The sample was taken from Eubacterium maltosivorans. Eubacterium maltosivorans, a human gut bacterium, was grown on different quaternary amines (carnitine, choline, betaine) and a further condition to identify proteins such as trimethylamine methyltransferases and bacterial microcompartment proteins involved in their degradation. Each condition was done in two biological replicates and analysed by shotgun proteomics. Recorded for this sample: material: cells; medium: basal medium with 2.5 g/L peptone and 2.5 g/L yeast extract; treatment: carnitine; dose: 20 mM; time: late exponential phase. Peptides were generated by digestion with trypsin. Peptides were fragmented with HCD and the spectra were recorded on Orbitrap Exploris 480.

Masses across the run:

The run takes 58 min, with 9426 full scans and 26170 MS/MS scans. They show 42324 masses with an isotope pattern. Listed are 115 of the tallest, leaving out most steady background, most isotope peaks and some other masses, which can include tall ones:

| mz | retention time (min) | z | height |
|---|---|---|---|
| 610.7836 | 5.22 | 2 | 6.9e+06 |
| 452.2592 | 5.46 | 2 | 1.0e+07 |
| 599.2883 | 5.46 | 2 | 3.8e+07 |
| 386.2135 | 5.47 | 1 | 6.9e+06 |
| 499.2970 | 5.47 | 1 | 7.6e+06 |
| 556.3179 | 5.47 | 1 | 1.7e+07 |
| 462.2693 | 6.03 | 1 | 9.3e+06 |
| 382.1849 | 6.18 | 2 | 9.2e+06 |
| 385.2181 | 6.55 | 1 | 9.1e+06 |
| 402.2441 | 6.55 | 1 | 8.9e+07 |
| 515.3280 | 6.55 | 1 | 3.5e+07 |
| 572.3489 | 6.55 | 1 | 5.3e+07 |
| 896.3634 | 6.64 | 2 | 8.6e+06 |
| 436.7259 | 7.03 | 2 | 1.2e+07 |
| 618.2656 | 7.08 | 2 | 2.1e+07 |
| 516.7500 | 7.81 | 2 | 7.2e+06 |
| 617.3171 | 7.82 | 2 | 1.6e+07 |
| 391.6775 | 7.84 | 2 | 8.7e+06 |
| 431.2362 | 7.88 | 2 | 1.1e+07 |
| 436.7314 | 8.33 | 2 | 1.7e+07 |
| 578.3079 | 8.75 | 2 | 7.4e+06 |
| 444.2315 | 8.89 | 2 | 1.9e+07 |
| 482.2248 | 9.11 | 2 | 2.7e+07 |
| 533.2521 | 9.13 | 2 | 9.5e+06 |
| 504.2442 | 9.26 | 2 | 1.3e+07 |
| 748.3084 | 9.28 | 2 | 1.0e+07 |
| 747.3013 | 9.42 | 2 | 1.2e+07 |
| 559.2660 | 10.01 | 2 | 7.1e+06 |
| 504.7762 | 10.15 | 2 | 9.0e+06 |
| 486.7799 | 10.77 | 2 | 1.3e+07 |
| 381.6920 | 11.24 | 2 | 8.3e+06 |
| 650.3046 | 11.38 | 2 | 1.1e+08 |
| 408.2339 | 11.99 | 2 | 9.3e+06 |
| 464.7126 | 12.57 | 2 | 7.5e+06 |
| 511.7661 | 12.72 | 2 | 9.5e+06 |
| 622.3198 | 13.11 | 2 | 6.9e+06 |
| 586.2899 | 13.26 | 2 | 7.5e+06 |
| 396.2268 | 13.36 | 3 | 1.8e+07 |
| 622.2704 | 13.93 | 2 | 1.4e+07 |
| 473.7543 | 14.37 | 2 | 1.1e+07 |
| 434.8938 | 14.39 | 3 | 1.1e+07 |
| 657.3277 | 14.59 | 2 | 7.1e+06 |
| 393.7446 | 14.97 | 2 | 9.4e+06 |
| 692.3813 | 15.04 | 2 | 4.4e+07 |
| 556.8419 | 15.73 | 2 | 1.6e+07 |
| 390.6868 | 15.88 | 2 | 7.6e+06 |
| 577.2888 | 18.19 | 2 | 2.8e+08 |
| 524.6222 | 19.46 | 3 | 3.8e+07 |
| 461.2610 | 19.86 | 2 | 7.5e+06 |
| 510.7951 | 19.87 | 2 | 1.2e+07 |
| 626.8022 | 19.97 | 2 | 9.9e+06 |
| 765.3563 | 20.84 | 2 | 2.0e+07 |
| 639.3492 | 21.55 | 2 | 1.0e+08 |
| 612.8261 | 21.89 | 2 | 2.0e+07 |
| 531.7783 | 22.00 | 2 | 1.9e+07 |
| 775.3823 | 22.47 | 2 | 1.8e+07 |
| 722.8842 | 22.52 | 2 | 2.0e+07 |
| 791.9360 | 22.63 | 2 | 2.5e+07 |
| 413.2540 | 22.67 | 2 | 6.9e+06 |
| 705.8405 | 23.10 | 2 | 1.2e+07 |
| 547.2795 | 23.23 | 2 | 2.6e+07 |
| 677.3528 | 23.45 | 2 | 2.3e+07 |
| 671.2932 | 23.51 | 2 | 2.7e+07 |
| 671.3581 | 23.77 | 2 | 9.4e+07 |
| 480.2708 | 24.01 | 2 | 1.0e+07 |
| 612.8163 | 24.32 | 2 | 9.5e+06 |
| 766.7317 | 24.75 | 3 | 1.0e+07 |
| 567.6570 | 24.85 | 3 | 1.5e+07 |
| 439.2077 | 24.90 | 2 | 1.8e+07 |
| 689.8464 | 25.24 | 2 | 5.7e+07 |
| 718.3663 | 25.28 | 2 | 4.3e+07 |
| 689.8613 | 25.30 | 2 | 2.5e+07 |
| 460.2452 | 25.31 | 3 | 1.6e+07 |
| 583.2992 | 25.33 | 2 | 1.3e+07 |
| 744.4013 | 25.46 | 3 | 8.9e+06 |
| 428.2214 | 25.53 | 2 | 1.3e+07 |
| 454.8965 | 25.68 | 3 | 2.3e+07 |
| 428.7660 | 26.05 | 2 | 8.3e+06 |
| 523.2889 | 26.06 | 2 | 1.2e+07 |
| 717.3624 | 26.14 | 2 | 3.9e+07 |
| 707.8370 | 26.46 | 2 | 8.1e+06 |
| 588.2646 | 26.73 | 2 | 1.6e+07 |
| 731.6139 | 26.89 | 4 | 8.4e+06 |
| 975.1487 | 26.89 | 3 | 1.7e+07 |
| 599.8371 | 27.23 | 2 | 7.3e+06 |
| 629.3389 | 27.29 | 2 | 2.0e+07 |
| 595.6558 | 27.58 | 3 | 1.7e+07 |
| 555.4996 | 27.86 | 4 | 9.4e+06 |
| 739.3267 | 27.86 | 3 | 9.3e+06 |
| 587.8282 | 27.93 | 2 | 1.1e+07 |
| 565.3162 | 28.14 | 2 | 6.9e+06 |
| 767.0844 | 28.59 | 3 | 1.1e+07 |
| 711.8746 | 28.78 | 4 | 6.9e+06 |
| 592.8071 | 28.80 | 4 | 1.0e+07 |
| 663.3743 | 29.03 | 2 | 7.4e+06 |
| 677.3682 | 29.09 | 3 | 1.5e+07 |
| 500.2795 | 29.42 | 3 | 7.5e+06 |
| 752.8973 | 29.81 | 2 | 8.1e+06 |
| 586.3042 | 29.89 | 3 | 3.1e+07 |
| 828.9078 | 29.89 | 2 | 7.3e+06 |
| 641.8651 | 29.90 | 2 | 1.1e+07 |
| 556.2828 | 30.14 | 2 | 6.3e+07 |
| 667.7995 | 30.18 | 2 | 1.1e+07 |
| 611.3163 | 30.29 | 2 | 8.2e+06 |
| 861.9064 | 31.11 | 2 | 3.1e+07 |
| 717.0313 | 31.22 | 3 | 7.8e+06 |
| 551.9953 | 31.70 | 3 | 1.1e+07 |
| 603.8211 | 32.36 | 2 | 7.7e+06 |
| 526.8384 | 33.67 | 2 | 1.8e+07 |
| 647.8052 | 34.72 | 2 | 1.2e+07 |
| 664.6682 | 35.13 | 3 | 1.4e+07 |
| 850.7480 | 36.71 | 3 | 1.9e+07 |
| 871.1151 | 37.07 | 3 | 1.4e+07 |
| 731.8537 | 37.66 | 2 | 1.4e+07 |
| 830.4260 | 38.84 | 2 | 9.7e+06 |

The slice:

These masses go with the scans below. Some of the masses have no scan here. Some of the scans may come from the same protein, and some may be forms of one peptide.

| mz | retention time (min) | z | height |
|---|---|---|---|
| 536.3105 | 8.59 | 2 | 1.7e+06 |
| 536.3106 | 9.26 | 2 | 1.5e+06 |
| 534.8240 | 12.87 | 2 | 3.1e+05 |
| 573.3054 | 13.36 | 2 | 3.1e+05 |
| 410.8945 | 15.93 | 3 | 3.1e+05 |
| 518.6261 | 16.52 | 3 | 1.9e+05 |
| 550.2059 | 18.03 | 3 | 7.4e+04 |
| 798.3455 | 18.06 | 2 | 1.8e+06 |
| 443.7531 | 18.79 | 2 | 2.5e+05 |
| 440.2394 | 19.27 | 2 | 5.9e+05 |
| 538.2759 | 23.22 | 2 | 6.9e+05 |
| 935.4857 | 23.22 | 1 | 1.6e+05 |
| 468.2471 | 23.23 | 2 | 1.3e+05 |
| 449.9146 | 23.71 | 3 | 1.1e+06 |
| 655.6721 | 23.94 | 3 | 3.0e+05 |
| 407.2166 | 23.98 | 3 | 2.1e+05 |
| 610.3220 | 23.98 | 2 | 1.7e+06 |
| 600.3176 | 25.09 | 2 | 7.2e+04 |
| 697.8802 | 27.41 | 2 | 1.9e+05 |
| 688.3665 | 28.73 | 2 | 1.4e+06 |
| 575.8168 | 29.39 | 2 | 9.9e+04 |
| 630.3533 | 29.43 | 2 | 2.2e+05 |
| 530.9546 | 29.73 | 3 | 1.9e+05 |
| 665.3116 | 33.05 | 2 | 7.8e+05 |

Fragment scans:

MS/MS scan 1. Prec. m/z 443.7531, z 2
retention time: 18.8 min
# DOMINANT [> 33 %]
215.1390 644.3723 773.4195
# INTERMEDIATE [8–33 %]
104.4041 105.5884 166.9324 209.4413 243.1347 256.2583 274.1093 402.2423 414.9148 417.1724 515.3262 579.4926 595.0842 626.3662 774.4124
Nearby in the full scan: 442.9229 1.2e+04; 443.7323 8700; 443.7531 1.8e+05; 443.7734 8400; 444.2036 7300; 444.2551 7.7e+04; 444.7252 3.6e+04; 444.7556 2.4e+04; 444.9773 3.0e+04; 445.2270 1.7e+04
ID: LEEINLR, firm, 99%
Identified fragments: [(402.2423, "y(3)"), (515.3262, "y(4)"), (644.3723, "y(5)"), (773.4195, "y(6)"), (243.1347, "b(2)"), (626.3662, "y(5)-H2O"), (215.1390, "a(2)")]

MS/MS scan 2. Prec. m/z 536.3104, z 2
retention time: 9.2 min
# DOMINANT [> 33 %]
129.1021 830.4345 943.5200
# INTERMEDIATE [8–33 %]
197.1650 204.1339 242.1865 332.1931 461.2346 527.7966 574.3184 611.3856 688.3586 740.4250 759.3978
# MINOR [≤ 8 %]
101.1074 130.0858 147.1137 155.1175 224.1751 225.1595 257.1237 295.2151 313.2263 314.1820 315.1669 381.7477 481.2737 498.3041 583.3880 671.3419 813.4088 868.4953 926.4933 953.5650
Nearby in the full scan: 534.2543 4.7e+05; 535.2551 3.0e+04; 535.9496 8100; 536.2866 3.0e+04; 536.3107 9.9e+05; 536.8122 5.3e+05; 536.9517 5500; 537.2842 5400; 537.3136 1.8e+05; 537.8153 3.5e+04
ID: KLAANIEQGK, firm, 99%
Identified fragments: [(147.1137, "y(1)"), (204.1339, "y(2)"), (332.1931, "y(3)"), (461.2346, "y(4)"), (574.3184, "y(5)"), (688.3586, "y(6)"), (759.3978, "y(7)"), (830.4345, "y(8)"), (943.5200, "y(9)"), (242.1865, "b(2)"), (313.2263, "b(3)"), (498.3041, "b(5)"), (611.3856, "b(6)"), (740.4250, "b(7)"), (868.4953, "b(8)"), (129.1021, "y(1)-H2O"), (130.0858, "y(1)-NH3"), (314.1820, "y(3)-H2O"), (315.1669, "y(3)-NH3"), (671.3419, "y(6)-NH3"), (813.4088, "y(8)-NH3"), (926.4933, "y(9)-NH3"), (224.1751, "b(2)-H2O"), (225.1595, "b(2)-NH3"), (295.2151, "b(3)-H2O"), (481.2737, "b(5)-NH3"), (101.1074, "a(1)"), (583.3880, "a(6)"), (527.7966, "p-NH3++"), (257.1237, "internal-AAN")]

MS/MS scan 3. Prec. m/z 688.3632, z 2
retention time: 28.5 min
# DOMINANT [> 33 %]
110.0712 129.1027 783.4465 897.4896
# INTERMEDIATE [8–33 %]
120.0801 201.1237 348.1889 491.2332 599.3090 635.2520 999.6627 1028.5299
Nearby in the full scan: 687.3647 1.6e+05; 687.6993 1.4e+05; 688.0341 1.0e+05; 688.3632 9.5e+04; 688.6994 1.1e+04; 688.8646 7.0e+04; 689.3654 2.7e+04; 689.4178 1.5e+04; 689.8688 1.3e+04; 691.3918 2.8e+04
ID: SIFMNPNIVNAR, good, 90%
Identified fragments: [(783.4465, "y(7)"), (897.4896, "y(8)"), (1028.5299, "y(9)"), (201.1237, "b(2)"), (348.1889, "b(3)"), (120.0801, "imm. F")]

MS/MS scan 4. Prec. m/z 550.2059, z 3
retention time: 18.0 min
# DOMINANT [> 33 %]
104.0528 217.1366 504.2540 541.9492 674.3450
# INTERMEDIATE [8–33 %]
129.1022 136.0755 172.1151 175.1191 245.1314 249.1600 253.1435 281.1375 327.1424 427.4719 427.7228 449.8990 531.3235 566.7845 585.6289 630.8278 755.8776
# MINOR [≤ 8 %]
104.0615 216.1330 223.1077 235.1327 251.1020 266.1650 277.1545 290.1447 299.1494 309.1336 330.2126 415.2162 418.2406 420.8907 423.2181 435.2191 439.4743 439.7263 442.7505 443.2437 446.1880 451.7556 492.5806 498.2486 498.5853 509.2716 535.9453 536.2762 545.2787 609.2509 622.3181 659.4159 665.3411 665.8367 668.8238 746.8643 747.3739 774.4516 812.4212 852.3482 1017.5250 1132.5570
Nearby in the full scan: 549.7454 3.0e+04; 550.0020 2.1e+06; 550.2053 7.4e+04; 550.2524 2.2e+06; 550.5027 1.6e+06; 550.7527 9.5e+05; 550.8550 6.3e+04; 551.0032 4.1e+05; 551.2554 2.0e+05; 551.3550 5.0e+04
ID: not identified

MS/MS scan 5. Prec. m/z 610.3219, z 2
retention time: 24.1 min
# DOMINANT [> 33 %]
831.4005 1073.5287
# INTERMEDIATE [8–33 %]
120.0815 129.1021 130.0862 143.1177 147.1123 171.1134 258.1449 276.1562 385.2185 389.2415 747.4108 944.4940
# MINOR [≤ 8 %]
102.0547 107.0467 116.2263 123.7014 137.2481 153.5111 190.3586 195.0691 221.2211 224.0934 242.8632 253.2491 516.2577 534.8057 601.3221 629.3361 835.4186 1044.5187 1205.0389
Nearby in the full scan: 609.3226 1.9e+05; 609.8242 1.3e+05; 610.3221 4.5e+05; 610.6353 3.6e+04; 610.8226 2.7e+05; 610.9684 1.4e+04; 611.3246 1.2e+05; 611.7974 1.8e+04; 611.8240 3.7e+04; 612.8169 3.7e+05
ID: RIDMISDIEK, firm, 99%
Identified fragments: [(147.1123, "y(1)"), (276.1562, "y(2)"), (389.2415, "y(3)"), (835.4186, "y(7)"), (385.2185, "b(3)"), (516.2577, "b(4)"), (629.3361, "b(5)"), (831.4005, "b(7)"), (944.4940, "b(8)"), (1073.5287, "b(9)"), (129.1021, "y(1)-H2O"), (130.0862, "y(1)-NH3"), (258.1449, "y(2)-H2O"), (601.3221, "p-H2O++"), (102.0547, "imm. E")]

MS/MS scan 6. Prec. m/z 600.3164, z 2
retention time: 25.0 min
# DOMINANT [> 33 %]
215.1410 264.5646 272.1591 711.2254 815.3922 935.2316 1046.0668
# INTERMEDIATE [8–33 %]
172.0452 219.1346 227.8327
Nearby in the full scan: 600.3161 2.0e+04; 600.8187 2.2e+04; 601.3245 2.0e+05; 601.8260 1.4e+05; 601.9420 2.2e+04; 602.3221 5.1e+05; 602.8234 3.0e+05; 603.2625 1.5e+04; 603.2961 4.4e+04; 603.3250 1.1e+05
ID: TLGIPGEDELR, good, 90%
Identified fragments: [(815.3922, "y(7)"), (215.1410, "b(2)"), (272.1591, "b(3)")]

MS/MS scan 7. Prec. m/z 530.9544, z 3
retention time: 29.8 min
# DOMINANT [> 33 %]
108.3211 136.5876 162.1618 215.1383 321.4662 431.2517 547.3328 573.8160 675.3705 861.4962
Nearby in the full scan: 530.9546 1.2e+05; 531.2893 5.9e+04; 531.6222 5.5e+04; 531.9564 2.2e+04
ID: EITTGDLSLNPFKR, tentative, 60%; else something else, tentative, 40%
Identified fragments: [(547.3328, "y(4)"), (861.4962, "y(7)"), (431.2517, "y(7)++"), (573.8160, "y(10)++"), (215.1383, "a(2)")]

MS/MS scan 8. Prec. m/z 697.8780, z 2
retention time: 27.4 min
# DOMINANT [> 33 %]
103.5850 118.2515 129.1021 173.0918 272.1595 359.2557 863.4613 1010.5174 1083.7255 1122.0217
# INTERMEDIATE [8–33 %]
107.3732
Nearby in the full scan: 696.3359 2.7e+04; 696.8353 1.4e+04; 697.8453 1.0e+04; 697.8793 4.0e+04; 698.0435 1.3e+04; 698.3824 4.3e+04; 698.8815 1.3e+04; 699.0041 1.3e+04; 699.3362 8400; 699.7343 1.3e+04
ID: TAVLFGSGDSITVK, good, 90%
Identified fragments: [(863.4613, "y(9)"), (1010.5174, "y(10)"), (173.0918, "b(2)"), (272.1595, "b(3)"), (129.1021, "y(1)-H2O")]

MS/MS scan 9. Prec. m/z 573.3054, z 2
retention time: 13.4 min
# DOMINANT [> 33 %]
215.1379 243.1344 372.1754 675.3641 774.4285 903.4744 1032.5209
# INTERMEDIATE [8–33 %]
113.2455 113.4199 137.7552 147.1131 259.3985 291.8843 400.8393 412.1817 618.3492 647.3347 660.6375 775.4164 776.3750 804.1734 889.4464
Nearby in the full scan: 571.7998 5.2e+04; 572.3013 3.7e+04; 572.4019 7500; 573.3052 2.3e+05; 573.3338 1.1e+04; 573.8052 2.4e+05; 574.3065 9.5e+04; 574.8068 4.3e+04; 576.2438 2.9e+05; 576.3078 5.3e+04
ID: IEEVGGSVEVK, firm, 99%
Identified fragments: [(147.1131, "y(1)"), (618.3492, "y(6)"), (675.3641, "y(7)"), (774.4285, "y(8)"), (903.4744, "y(9)"), (1032.5209, "y(10)"), (243.1344, "b(2)"), (372.1754, "b(3)"), (215.1379, "a(2)")]

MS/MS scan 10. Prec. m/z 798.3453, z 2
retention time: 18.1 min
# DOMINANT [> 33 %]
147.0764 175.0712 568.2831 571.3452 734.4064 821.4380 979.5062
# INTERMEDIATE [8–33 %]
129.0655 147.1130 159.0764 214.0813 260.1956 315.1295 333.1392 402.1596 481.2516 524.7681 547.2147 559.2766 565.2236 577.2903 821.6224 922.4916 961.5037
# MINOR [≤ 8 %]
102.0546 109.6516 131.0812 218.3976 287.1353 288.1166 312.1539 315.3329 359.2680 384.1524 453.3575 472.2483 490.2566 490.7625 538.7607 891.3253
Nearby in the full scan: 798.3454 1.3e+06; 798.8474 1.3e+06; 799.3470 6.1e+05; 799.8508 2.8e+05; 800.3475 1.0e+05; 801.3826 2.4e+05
ID: no peptide assigned

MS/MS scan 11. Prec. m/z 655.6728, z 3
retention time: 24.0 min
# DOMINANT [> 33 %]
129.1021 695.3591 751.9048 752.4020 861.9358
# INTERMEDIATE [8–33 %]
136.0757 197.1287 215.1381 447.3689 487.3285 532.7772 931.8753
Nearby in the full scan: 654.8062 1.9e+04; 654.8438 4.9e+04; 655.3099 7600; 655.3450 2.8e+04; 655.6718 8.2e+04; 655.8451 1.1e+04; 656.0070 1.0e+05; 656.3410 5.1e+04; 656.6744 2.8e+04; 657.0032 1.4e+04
ID: ELGYLGSVSGRDEDKIAR, tentative, 60%; else something else, tentative, 40%
Identified fragments: [(487.3285, "y(4)"), (695.3591, "y(13)++"), (751.9048, "y(14)++"), (861.9358, "y(16)++"), (215.1381, "a(2)"), (136.0757, "imm. Y"), (752.4020, "y(14)++ isotope")]

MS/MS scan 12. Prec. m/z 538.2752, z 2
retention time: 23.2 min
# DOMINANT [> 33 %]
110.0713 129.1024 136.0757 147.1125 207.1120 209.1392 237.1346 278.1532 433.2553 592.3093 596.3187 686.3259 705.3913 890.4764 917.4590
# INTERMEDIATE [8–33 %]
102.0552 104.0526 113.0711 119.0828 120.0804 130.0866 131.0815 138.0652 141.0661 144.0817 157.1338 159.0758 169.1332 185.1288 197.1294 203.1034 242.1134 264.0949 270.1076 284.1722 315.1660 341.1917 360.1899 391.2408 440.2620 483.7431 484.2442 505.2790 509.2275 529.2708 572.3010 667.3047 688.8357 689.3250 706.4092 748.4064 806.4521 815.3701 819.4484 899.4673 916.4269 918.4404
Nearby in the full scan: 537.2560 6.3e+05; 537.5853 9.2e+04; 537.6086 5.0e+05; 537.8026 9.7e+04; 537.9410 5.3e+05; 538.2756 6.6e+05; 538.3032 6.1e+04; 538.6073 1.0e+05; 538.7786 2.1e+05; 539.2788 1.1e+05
ID: GTE(-18.01)TLSNLMK, fair, 70%; else GTET(-18.01)LSNLMK, speculative, 20%
Identified fragments under the best match: [(147.1125, "y(1)"), (278.1532, "y(2)"), (391.2408, "y(3)"), (505.2790, "y(4)"), (592.3093, "y(5)"), (705.3913, "y(6)"), (806.4521, "y(7)"), (917.4590, "y(8)"), (159.0758, "b(2)"), (270.1076, "b(3)"), (484.2442, "b(5)"), (129.1024, "y(1)-H2O"), (130.0866, "y(1)-NH3"), (899.4673, "y(8)-H2O"), (141.0661, "b(2)-H2O"), (667.3047, "b(7)-H2O"), (131.0815, "a(2)"), (242.1134, "a(3)"), (529.2708, "p-H2O++"), (315.1660, "internal-LSN"), (104.0526, "imm. M")]

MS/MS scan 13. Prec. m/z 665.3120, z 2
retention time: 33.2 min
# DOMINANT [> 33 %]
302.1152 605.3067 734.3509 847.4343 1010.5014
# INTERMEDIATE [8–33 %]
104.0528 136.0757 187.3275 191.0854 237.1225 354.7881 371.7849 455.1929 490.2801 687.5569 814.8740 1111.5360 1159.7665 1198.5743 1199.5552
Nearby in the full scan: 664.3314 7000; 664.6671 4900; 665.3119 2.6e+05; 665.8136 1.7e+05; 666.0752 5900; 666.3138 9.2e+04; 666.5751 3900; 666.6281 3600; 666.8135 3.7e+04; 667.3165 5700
ID: MSTYIEDIMAR, firm, 99%
Identified fragments: [(490.2801, "y(4)"), (605.3067, "y(5)"), (734.3509, "y(6)"), (847.4343, "y(7)"), (1010.5014, "y(8)"), (1111.5360, "y(9)"), (1198.5743, "y(10)"), (302.1152, "b(3)-H2O"), (191.0854, "a(2)"), (104.0528, "imm. M"), (136.0757, "imm. Y")]

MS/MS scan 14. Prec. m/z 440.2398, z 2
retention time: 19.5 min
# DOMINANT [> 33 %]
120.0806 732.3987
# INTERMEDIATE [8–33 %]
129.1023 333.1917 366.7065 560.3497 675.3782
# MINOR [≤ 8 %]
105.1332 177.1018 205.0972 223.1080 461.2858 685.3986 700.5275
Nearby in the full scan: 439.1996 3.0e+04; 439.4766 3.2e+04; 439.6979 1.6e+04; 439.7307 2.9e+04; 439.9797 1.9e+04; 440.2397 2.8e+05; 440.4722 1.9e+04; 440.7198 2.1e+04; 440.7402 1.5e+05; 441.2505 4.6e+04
ID: FGDVKWK, firm, 99%
Identified fragments: [(333.1917, "y(2)"), (461.2858, "y(3)"), (560.3497, "y(4)"), (675.3782, "y(5)"), (732.3987, "y(6)"), (366.7065, "y(6)++"), (205.0972, "b(2)"), (129.1023, "y(1)-H2O"), (177.1018, "a(2)"), (120.0806, "imm. F")]

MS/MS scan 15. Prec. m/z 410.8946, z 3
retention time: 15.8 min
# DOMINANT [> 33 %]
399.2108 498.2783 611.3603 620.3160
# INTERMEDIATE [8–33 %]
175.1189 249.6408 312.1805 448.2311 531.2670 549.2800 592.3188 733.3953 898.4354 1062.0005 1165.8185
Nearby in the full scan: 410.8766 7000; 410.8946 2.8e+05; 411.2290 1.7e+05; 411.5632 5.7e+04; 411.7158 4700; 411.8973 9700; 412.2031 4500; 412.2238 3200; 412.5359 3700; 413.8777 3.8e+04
ID: RAGYTAIVSHR, firm, 99%
Identified fragments: [(175.1189, "y(1)"), (312.1805, "y(2)"), (399.2108, "y(3)"), (498.2783, "y(4)"), (249.6408, "y(4)++"), (611.3603, "y(5)"), (448.2311, "b(4)"), (549.2800, "b(5)"), (620.3160, "b(6)"), (733.3953, "b(7)"), (531.2670, "b(5)-H2O"), (592.3188, "a(6)")]

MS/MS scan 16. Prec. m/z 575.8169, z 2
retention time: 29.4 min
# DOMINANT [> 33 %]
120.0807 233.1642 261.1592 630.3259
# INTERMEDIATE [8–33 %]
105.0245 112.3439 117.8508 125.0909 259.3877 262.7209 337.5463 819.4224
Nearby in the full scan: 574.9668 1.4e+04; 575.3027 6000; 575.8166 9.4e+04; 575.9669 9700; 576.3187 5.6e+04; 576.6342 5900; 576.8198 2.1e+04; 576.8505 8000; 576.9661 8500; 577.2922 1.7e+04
ID: FLFIPANSNK, tentative, 60%; else something else, tentative, 40%
Identified fragments: [(630.3259, "y(6)"), (261.1592, "b(2)"), (233.1642, "a(2)"), (120.0807, "imm. F")]

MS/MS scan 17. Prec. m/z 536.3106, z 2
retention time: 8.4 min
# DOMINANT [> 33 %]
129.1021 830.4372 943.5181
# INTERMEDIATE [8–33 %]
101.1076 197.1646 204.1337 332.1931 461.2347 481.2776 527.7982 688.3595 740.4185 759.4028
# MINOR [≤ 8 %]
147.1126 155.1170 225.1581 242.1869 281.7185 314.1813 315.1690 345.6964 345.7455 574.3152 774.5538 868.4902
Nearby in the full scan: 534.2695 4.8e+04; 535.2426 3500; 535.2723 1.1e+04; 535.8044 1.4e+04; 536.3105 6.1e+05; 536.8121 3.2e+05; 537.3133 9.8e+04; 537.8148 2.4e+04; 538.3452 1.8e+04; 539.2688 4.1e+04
Same precursor as scan 2. Shared peaks include that scan's y(2), y(3), y(4), y(5), y(6), y(7), y(8) and y(9).
ID: KLAANIEQGK, firm, 99%
Identified fragments: [(147.1126, "y(1)"), (204.1337, "y(2)"), (332.1931, "y(3)"), (461.2347, "y(4)"), (574.3152, "y(5)"), (688.3595, "y(6)"), (759.4028, "y(7)"), (830.4372, "y(8)"), (943.5181, "y(9)"), (242.1869, "b(2)"), (740.4185, "b(7)"), (868.4902, "b(8)"), (129.1021, "y(1)-H2O"), (314.1813, "y(3)-H2O"), (315.1690, "y(3)-NH3"), (225.1581, "b(2)-NH3"), (481.2776, "b(5)-NH3"), (101.1076, "a(1)"), (527.7982, "p-NH3++")]

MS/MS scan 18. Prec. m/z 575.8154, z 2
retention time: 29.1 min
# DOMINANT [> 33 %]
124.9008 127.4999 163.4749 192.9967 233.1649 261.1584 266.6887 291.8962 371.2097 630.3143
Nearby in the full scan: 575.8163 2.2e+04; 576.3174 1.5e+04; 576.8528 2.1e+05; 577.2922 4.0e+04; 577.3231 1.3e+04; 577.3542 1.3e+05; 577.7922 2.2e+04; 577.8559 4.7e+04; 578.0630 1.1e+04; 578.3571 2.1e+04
ID: FLFIPANSNK, tentative, 60%; else something else, tentative, 40%
Identified fragments: [(630.3143, "y(6)"), (261.1584, "b(2)"), (233.1649, "a(2)")]

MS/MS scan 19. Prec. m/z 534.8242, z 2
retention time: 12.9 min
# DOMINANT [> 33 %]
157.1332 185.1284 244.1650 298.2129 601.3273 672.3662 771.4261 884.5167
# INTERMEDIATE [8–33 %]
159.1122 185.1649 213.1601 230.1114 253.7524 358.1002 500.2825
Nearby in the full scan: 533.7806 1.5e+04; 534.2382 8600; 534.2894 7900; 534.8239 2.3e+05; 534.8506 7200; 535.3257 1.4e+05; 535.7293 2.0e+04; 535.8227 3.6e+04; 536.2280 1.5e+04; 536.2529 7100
ID: AIIVATGAQPK, firm, 99%
Identified fragments: [(244.1650, "y(2)"), (500.2825, "y(5)"), (601.3273, "y(6)"), (672.3662, "y(7)"), (771.4261, "y(8)"), (884.5167, "y(9)"), (185.1284, "b(2)"), (298.2129, "b(3)"), (157.1332, "a(2)"), (185.1649, "internal-IV-CO"), (213.1601, "internal-IV"), (230.1114, "internal-ATG")]

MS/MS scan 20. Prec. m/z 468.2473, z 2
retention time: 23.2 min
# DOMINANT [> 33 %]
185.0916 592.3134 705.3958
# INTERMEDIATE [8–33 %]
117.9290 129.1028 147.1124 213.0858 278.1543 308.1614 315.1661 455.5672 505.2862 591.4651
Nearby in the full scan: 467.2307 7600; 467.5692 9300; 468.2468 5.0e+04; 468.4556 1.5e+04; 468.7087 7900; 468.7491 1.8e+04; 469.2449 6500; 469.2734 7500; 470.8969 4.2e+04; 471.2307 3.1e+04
ID: ETLSNLMK, firm, 99%
Identified fragments: [(147.1124, "y(1)"), (278.1543, "y(2)"), (505.2862, "y(4)"), (592.3134, "y(5)"), (705.3958, "y(6)"), (129.1028, "y(1)-H2O"), (213.0858, "b(2)-H2O"), (315.1661, "internal-LSN")]

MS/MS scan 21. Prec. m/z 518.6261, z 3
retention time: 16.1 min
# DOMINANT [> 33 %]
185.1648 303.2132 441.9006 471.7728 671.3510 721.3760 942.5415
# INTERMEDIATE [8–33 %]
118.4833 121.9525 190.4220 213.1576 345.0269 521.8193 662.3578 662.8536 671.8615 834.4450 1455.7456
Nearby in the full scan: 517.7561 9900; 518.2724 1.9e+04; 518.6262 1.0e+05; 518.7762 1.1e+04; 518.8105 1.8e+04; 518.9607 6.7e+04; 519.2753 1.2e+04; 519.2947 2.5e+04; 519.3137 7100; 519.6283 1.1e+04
ID: IVQGDVPEGLKDKR, tentative, 60%; else something else, tentative, 40%
Identified fragments: [(303.2132, "y(2)"), (942.5415, "y(8)"), (471.7728, "y(8)++"), (671.3510, "y(12)++"), (213.1576, "b(2)"), (662.3578, "y(12)-H2O++"), (662.8536, "y(12)-NH3++"), (185.1648, "a(2)")]

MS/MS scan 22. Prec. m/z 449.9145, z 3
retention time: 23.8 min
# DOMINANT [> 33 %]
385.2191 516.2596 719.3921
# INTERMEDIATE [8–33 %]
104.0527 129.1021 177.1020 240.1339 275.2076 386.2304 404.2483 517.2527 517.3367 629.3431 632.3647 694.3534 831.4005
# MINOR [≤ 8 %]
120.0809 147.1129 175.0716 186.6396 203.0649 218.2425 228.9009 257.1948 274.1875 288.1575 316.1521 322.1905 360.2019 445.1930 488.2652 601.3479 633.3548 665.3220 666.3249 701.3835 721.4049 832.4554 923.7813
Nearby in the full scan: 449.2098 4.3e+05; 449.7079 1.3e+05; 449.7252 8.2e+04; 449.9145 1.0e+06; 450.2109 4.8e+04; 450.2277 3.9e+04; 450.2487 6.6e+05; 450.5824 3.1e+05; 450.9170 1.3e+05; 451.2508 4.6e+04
Compared with scan 5, this peptide measures about 128.09 Da heavier. Shared peaks include that scan's b(3), b(4), b(5), b(7) and y(1). Shifted by that mass: that scan's y(2) to 404.2483 (y(3) here), y(3) to 517.3367 (y(4) here).
ID: RIDMISDIEKK, firm, 99%
Identified fragments: [(147.1129, "y(1)"), (275.2076, "y(2)"), (404.2483, "y(3)"), (517.3367, "y(4)"), (632.3647, "y(5)"), (719.3921, "y(6)"), (360.2019, "y(6)++"), (385.2191, "b(3)"), (516.2596, "b(4)"), (629.3431, "b(5)"), (831.4005, "b(7)"), (129.1021, "y(1)-H2O"), (257.1948, "y(2)-H2O"), (701.3835, "y(6)-H2O"), (488.2652, "a(4)"), (601.3479, "a(5)"), (175.0716, "internal-SD-CO"), (203.0649, "internal-SD"), (316.1521, "internal-ISD"), (445.1930, "internal-SDIE"), (104.0527, "imm. M")]

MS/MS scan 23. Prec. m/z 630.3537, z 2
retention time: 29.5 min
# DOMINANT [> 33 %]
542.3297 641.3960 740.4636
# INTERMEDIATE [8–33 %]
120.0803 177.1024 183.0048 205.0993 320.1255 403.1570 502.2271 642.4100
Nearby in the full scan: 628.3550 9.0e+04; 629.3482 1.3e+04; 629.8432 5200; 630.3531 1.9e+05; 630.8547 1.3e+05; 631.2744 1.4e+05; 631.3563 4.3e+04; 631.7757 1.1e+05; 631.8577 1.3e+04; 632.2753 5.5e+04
ID: GFDTVVVPALGGK, good, 90%
Identified fragments: [(542.3297, "y(6)"), (641.3960, "y(7)"), (740.4636, "y(8)"), (205.0993, "b(2)"), (320.1255, "b(3)"), (403.1570, "b(4)-H2O"), (502.2271, "b(5)-H2O"), (177.1024, "a(2)"), (120.0803, "imm. F")]

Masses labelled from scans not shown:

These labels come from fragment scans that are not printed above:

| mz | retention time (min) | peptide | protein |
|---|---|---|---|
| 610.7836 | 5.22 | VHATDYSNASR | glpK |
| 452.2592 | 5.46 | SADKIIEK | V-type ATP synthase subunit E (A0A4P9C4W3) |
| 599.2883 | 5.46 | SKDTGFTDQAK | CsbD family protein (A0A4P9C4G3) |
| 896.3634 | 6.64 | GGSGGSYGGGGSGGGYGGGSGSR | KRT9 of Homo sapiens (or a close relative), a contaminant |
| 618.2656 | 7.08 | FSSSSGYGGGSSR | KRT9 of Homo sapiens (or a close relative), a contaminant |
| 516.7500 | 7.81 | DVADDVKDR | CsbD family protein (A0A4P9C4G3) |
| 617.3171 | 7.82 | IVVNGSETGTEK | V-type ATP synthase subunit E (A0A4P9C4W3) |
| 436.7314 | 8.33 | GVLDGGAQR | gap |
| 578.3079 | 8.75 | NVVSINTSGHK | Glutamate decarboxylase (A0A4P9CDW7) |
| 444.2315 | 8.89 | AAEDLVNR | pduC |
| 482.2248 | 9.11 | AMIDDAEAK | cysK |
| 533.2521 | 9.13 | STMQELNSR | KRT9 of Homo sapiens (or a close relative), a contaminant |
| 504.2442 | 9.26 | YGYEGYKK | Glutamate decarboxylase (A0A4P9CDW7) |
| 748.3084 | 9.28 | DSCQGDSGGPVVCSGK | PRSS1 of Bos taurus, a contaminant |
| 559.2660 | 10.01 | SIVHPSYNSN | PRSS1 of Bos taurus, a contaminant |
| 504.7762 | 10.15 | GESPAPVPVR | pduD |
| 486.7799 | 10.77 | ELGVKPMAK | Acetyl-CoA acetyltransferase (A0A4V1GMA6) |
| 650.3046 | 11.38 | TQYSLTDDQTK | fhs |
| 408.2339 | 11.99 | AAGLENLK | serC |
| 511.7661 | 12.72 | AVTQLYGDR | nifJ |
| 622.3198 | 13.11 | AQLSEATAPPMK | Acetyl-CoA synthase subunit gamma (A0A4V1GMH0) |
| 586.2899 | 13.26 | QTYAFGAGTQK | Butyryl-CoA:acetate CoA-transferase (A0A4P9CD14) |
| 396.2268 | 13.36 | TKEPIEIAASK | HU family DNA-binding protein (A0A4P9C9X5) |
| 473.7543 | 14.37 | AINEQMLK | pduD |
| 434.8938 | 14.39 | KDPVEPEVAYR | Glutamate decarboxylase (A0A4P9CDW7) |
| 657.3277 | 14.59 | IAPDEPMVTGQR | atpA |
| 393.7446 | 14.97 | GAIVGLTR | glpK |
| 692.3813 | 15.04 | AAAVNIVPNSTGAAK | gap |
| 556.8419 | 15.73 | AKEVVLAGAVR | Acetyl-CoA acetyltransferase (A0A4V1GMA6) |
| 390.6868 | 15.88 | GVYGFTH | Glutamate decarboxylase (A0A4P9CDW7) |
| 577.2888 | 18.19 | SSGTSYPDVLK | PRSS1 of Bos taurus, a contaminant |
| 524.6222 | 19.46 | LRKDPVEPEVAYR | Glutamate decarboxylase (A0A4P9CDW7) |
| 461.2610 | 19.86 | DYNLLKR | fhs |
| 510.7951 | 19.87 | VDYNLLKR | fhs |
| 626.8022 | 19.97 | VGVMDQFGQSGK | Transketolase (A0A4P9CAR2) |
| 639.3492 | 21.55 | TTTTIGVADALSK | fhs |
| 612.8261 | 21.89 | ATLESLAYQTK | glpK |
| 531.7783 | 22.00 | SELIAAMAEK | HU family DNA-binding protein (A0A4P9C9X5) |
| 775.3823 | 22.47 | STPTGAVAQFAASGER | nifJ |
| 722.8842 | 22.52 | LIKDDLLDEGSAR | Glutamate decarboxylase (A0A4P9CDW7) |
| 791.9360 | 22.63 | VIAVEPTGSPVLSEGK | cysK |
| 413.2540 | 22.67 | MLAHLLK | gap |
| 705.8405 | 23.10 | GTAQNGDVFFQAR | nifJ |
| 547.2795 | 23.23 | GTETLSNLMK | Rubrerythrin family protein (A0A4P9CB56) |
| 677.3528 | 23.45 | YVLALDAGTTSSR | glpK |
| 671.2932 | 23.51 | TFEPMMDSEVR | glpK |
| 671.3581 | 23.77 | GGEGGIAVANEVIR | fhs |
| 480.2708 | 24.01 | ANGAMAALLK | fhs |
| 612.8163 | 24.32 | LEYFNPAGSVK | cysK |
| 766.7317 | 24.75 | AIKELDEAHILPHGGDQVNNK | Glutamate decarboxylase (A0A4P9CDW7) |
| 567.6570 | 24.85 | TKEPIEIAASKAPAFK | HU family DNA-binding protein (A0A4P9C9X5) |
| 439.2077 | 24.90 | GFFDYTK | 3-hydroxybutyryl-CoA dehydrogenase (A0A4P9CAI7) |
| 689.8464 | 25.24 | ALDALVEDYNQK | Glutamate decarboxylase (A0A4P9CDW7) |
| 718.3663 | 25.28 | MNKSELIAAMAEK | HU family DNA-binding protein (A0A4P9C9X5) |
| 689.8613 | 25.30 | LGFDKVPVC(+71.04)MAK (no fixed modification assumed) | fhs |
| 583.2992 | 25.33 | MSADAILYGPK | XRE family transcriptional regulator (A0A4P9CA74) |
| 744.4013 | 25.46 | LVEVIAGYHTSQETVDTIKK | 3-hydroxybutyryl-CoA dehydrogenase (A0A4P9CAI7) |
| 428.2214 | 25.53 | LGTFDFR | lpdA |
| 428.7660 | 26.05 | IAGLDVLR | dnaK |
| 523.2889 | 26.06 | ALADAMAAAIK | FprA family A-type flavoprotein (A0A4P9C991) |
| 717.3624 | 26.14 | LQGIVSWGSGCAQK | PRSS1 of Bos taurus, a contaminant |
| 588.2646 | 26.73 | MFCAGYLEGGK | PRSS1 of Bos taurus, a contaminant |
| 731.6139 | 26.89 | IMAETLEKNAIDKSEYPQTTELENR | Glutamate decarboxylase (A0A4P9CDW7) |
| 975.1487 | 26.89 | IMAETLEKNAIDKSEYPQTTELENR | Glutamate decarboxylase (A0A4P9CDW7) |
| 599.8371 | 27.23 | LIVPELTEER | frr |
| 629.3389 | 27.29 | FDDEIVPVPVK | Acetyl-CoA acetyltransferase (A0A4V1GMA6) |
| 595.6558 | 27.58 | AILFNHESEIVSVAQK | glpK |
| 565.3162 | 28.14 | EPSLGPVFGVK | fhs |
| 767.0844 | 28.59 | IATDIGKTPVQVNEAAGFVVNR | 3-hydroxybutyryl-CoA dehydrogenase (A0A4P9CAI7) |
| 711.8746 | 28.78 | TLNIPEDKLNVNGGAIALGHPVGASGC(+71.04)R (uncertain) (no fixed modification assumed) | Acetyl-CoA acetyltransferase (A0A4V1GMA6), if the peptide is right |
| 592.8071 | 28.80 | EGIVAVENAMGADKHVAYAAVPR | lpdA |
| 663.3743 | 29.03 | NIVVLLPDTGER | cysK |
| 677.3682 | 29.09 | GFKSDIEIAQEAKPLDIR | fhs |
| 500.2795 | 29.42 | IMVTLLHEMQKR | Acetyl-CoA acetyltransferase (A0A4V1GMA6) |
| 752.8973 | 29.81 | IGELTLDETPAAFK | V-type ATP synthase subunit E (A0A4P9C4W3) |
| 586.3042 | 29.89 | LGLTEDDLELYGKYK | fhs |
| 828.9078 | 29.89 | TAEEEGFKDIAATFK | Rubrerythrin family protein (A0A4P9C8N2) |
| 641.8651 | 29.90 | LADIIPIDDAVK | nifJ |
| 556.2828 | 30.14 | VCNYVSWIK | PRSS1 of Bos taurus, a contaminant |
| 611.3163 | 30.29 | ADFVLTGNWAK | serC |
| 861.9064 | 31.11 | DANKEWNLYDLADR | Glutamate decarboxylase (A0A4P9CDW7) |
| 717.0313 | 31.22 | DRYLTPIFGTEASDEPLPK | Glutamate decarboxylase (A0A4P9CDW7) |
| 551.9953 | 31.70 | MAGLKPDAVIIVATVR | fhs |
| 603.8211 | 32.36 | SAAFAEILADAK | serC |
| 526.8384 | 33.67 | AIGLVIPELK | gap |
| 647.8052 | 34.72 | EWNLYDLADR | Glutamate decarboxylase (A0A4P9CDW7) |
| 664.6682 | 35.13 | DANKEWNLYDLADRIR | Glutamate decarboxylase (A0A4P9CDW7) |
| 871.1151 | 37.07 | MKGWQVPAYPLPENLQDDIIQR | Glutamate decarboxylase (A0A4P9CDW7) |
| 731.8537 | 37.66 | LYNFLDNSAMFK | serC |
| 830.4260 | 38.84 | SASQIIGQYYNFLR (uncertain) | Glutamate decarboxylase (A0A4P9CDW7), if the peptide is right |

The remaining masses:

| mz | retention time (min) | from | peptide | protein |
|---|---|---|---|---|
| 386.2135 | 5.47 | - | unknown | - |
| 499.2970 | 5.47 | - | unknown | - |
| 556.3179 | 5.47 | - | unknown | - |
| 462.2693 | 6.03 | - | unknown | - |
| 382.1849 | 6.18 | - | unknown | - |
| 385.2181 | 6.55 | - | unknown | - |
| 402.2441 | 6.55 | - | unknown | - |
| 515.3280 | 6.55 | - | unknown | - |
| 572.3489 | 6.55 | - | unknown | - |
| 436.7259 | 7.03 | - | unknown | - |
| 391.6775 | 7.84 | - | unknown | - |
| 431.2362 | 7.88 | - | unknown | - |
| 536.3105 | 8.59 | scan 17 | KLAANIEQGK | Rubrerythrin family protein (A0A4P9CB56) |
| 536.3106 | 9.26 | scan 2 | KLAANIEQGK | Rubrerythrin family protein (A0A4P9CB56) |
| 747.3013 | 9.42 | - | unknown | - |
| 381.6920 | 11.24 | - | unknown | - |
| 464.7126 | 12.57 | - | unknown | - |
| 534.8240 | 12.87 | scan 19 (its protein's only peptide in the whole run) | AIIVATGAQPK | trxB (rests on one peptide) |
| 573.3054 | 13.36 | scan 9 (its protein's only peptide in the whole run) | IEEVGGSVEVK | rplL (rests on one peptide) |
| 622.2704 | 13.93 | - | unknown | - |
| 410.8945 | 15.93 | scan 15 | RAGYTAIVSHR | eno |
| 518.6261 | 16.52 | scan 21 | IVQGDVPEGLKDKR (uncertain) | clpB, if the peptide is right |
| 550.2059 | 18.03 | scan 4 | unknown | - |
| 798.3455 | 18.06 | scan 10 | unknown | - |
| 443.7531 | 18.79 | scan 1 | LEEINLR | (2Fe-2S) ferredoxin domain-containing protein (A0A4P9CBI5) |
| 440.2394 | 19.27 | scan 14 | FGDVKWK | Rubrerythrin family protein (A0A4P9CB56) |
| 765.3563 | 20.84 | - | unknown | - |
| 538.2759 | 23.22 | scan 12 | GTE(-18.01)TLSNLMK (site uncertain) | Rubrerythrin family protein (A0A4P9CB56) |
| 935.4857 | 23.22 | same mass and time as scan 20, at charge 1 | ETLSNLMK | Rubrerythrin family protein (A0A4P9CB56) |
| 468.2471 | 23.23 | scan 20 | ETLSNLMK | Rubrerythrin family protein (A0A4P9CB56) |
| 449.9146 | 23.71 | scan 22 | RIDMISDIEKK | rpiB |
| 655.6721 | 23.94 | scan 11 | ELGYLGSVSGRDEDKIAR (uncertain) | Flavin reductase (A0A4P9CCW3), if the peptide is right |
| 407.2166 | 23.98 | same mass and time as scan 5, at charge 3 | RIDMISDIEK | rpiB |
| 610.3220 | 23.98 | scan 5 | RIDMISDIEK | rpiB |
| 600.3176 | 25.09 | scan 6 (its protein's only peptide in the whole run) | TLGIPGEDELR | trxB (rests on one peptide) |
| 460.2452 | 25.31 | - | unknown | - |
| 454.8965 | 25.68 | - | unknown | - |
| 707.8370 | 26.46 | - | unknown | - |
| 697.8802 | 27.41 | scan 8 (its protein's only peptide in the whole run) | TAVLFGSGDSITVK | Pirin family protein (A0A4P9C558) (rests on one peptide) |
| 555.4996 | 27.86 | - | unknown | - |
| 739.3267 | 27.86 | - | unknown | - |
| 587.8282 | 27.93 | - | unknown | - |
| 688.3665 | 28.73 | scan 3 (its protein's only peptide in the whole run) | SIFMNPNIVNAR | Phosphoenolpyruvate carboxykinase (A0A4V1GMD0) (rests on one peptide) |
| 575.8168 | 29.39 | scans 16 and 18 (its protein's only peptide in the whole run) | FLFIPANSNK (uncertain) | DUF2776 domain-containing protein (A0A4P9CET0), if the peptide is right (rests on one peptide) |
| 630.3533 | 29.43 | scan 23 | GFDTVVVPALGGK | 4Fe-4S dicluster domain-containing protein (A0A4P9C6H4) |
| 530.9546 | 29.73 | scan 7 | EITTGDLSLNPFKR (uncertain) | Flavin reductase (A0A4P9CCW3), if the peptide is right |
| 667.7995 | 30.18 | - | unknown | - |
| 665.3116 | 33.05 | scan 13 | MSTYIEDIMAR | eno |
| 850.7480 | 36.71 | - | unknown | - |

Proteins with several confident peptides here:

- Scans 2, 12, 14, 17 and 20: 4 peptides of Rubrerythrin family protein (CPZ25_016520, A0A4P9CB56). These scans cover residues 6-15, 143-152 and 157-163 of its 197 residues.
- Scans 5 and 22: 2 peptides of Ribose 5-phosphate isomerase B (rpiB, A0A4P9C8J3). These scans cover residues 136-146 of its 149 residues.
- Scans 13 and 15: 2 peptides of Enolase (eno, A0A4P9C965). These scans cover residues 1-11 and 358-368 of its 431 residues.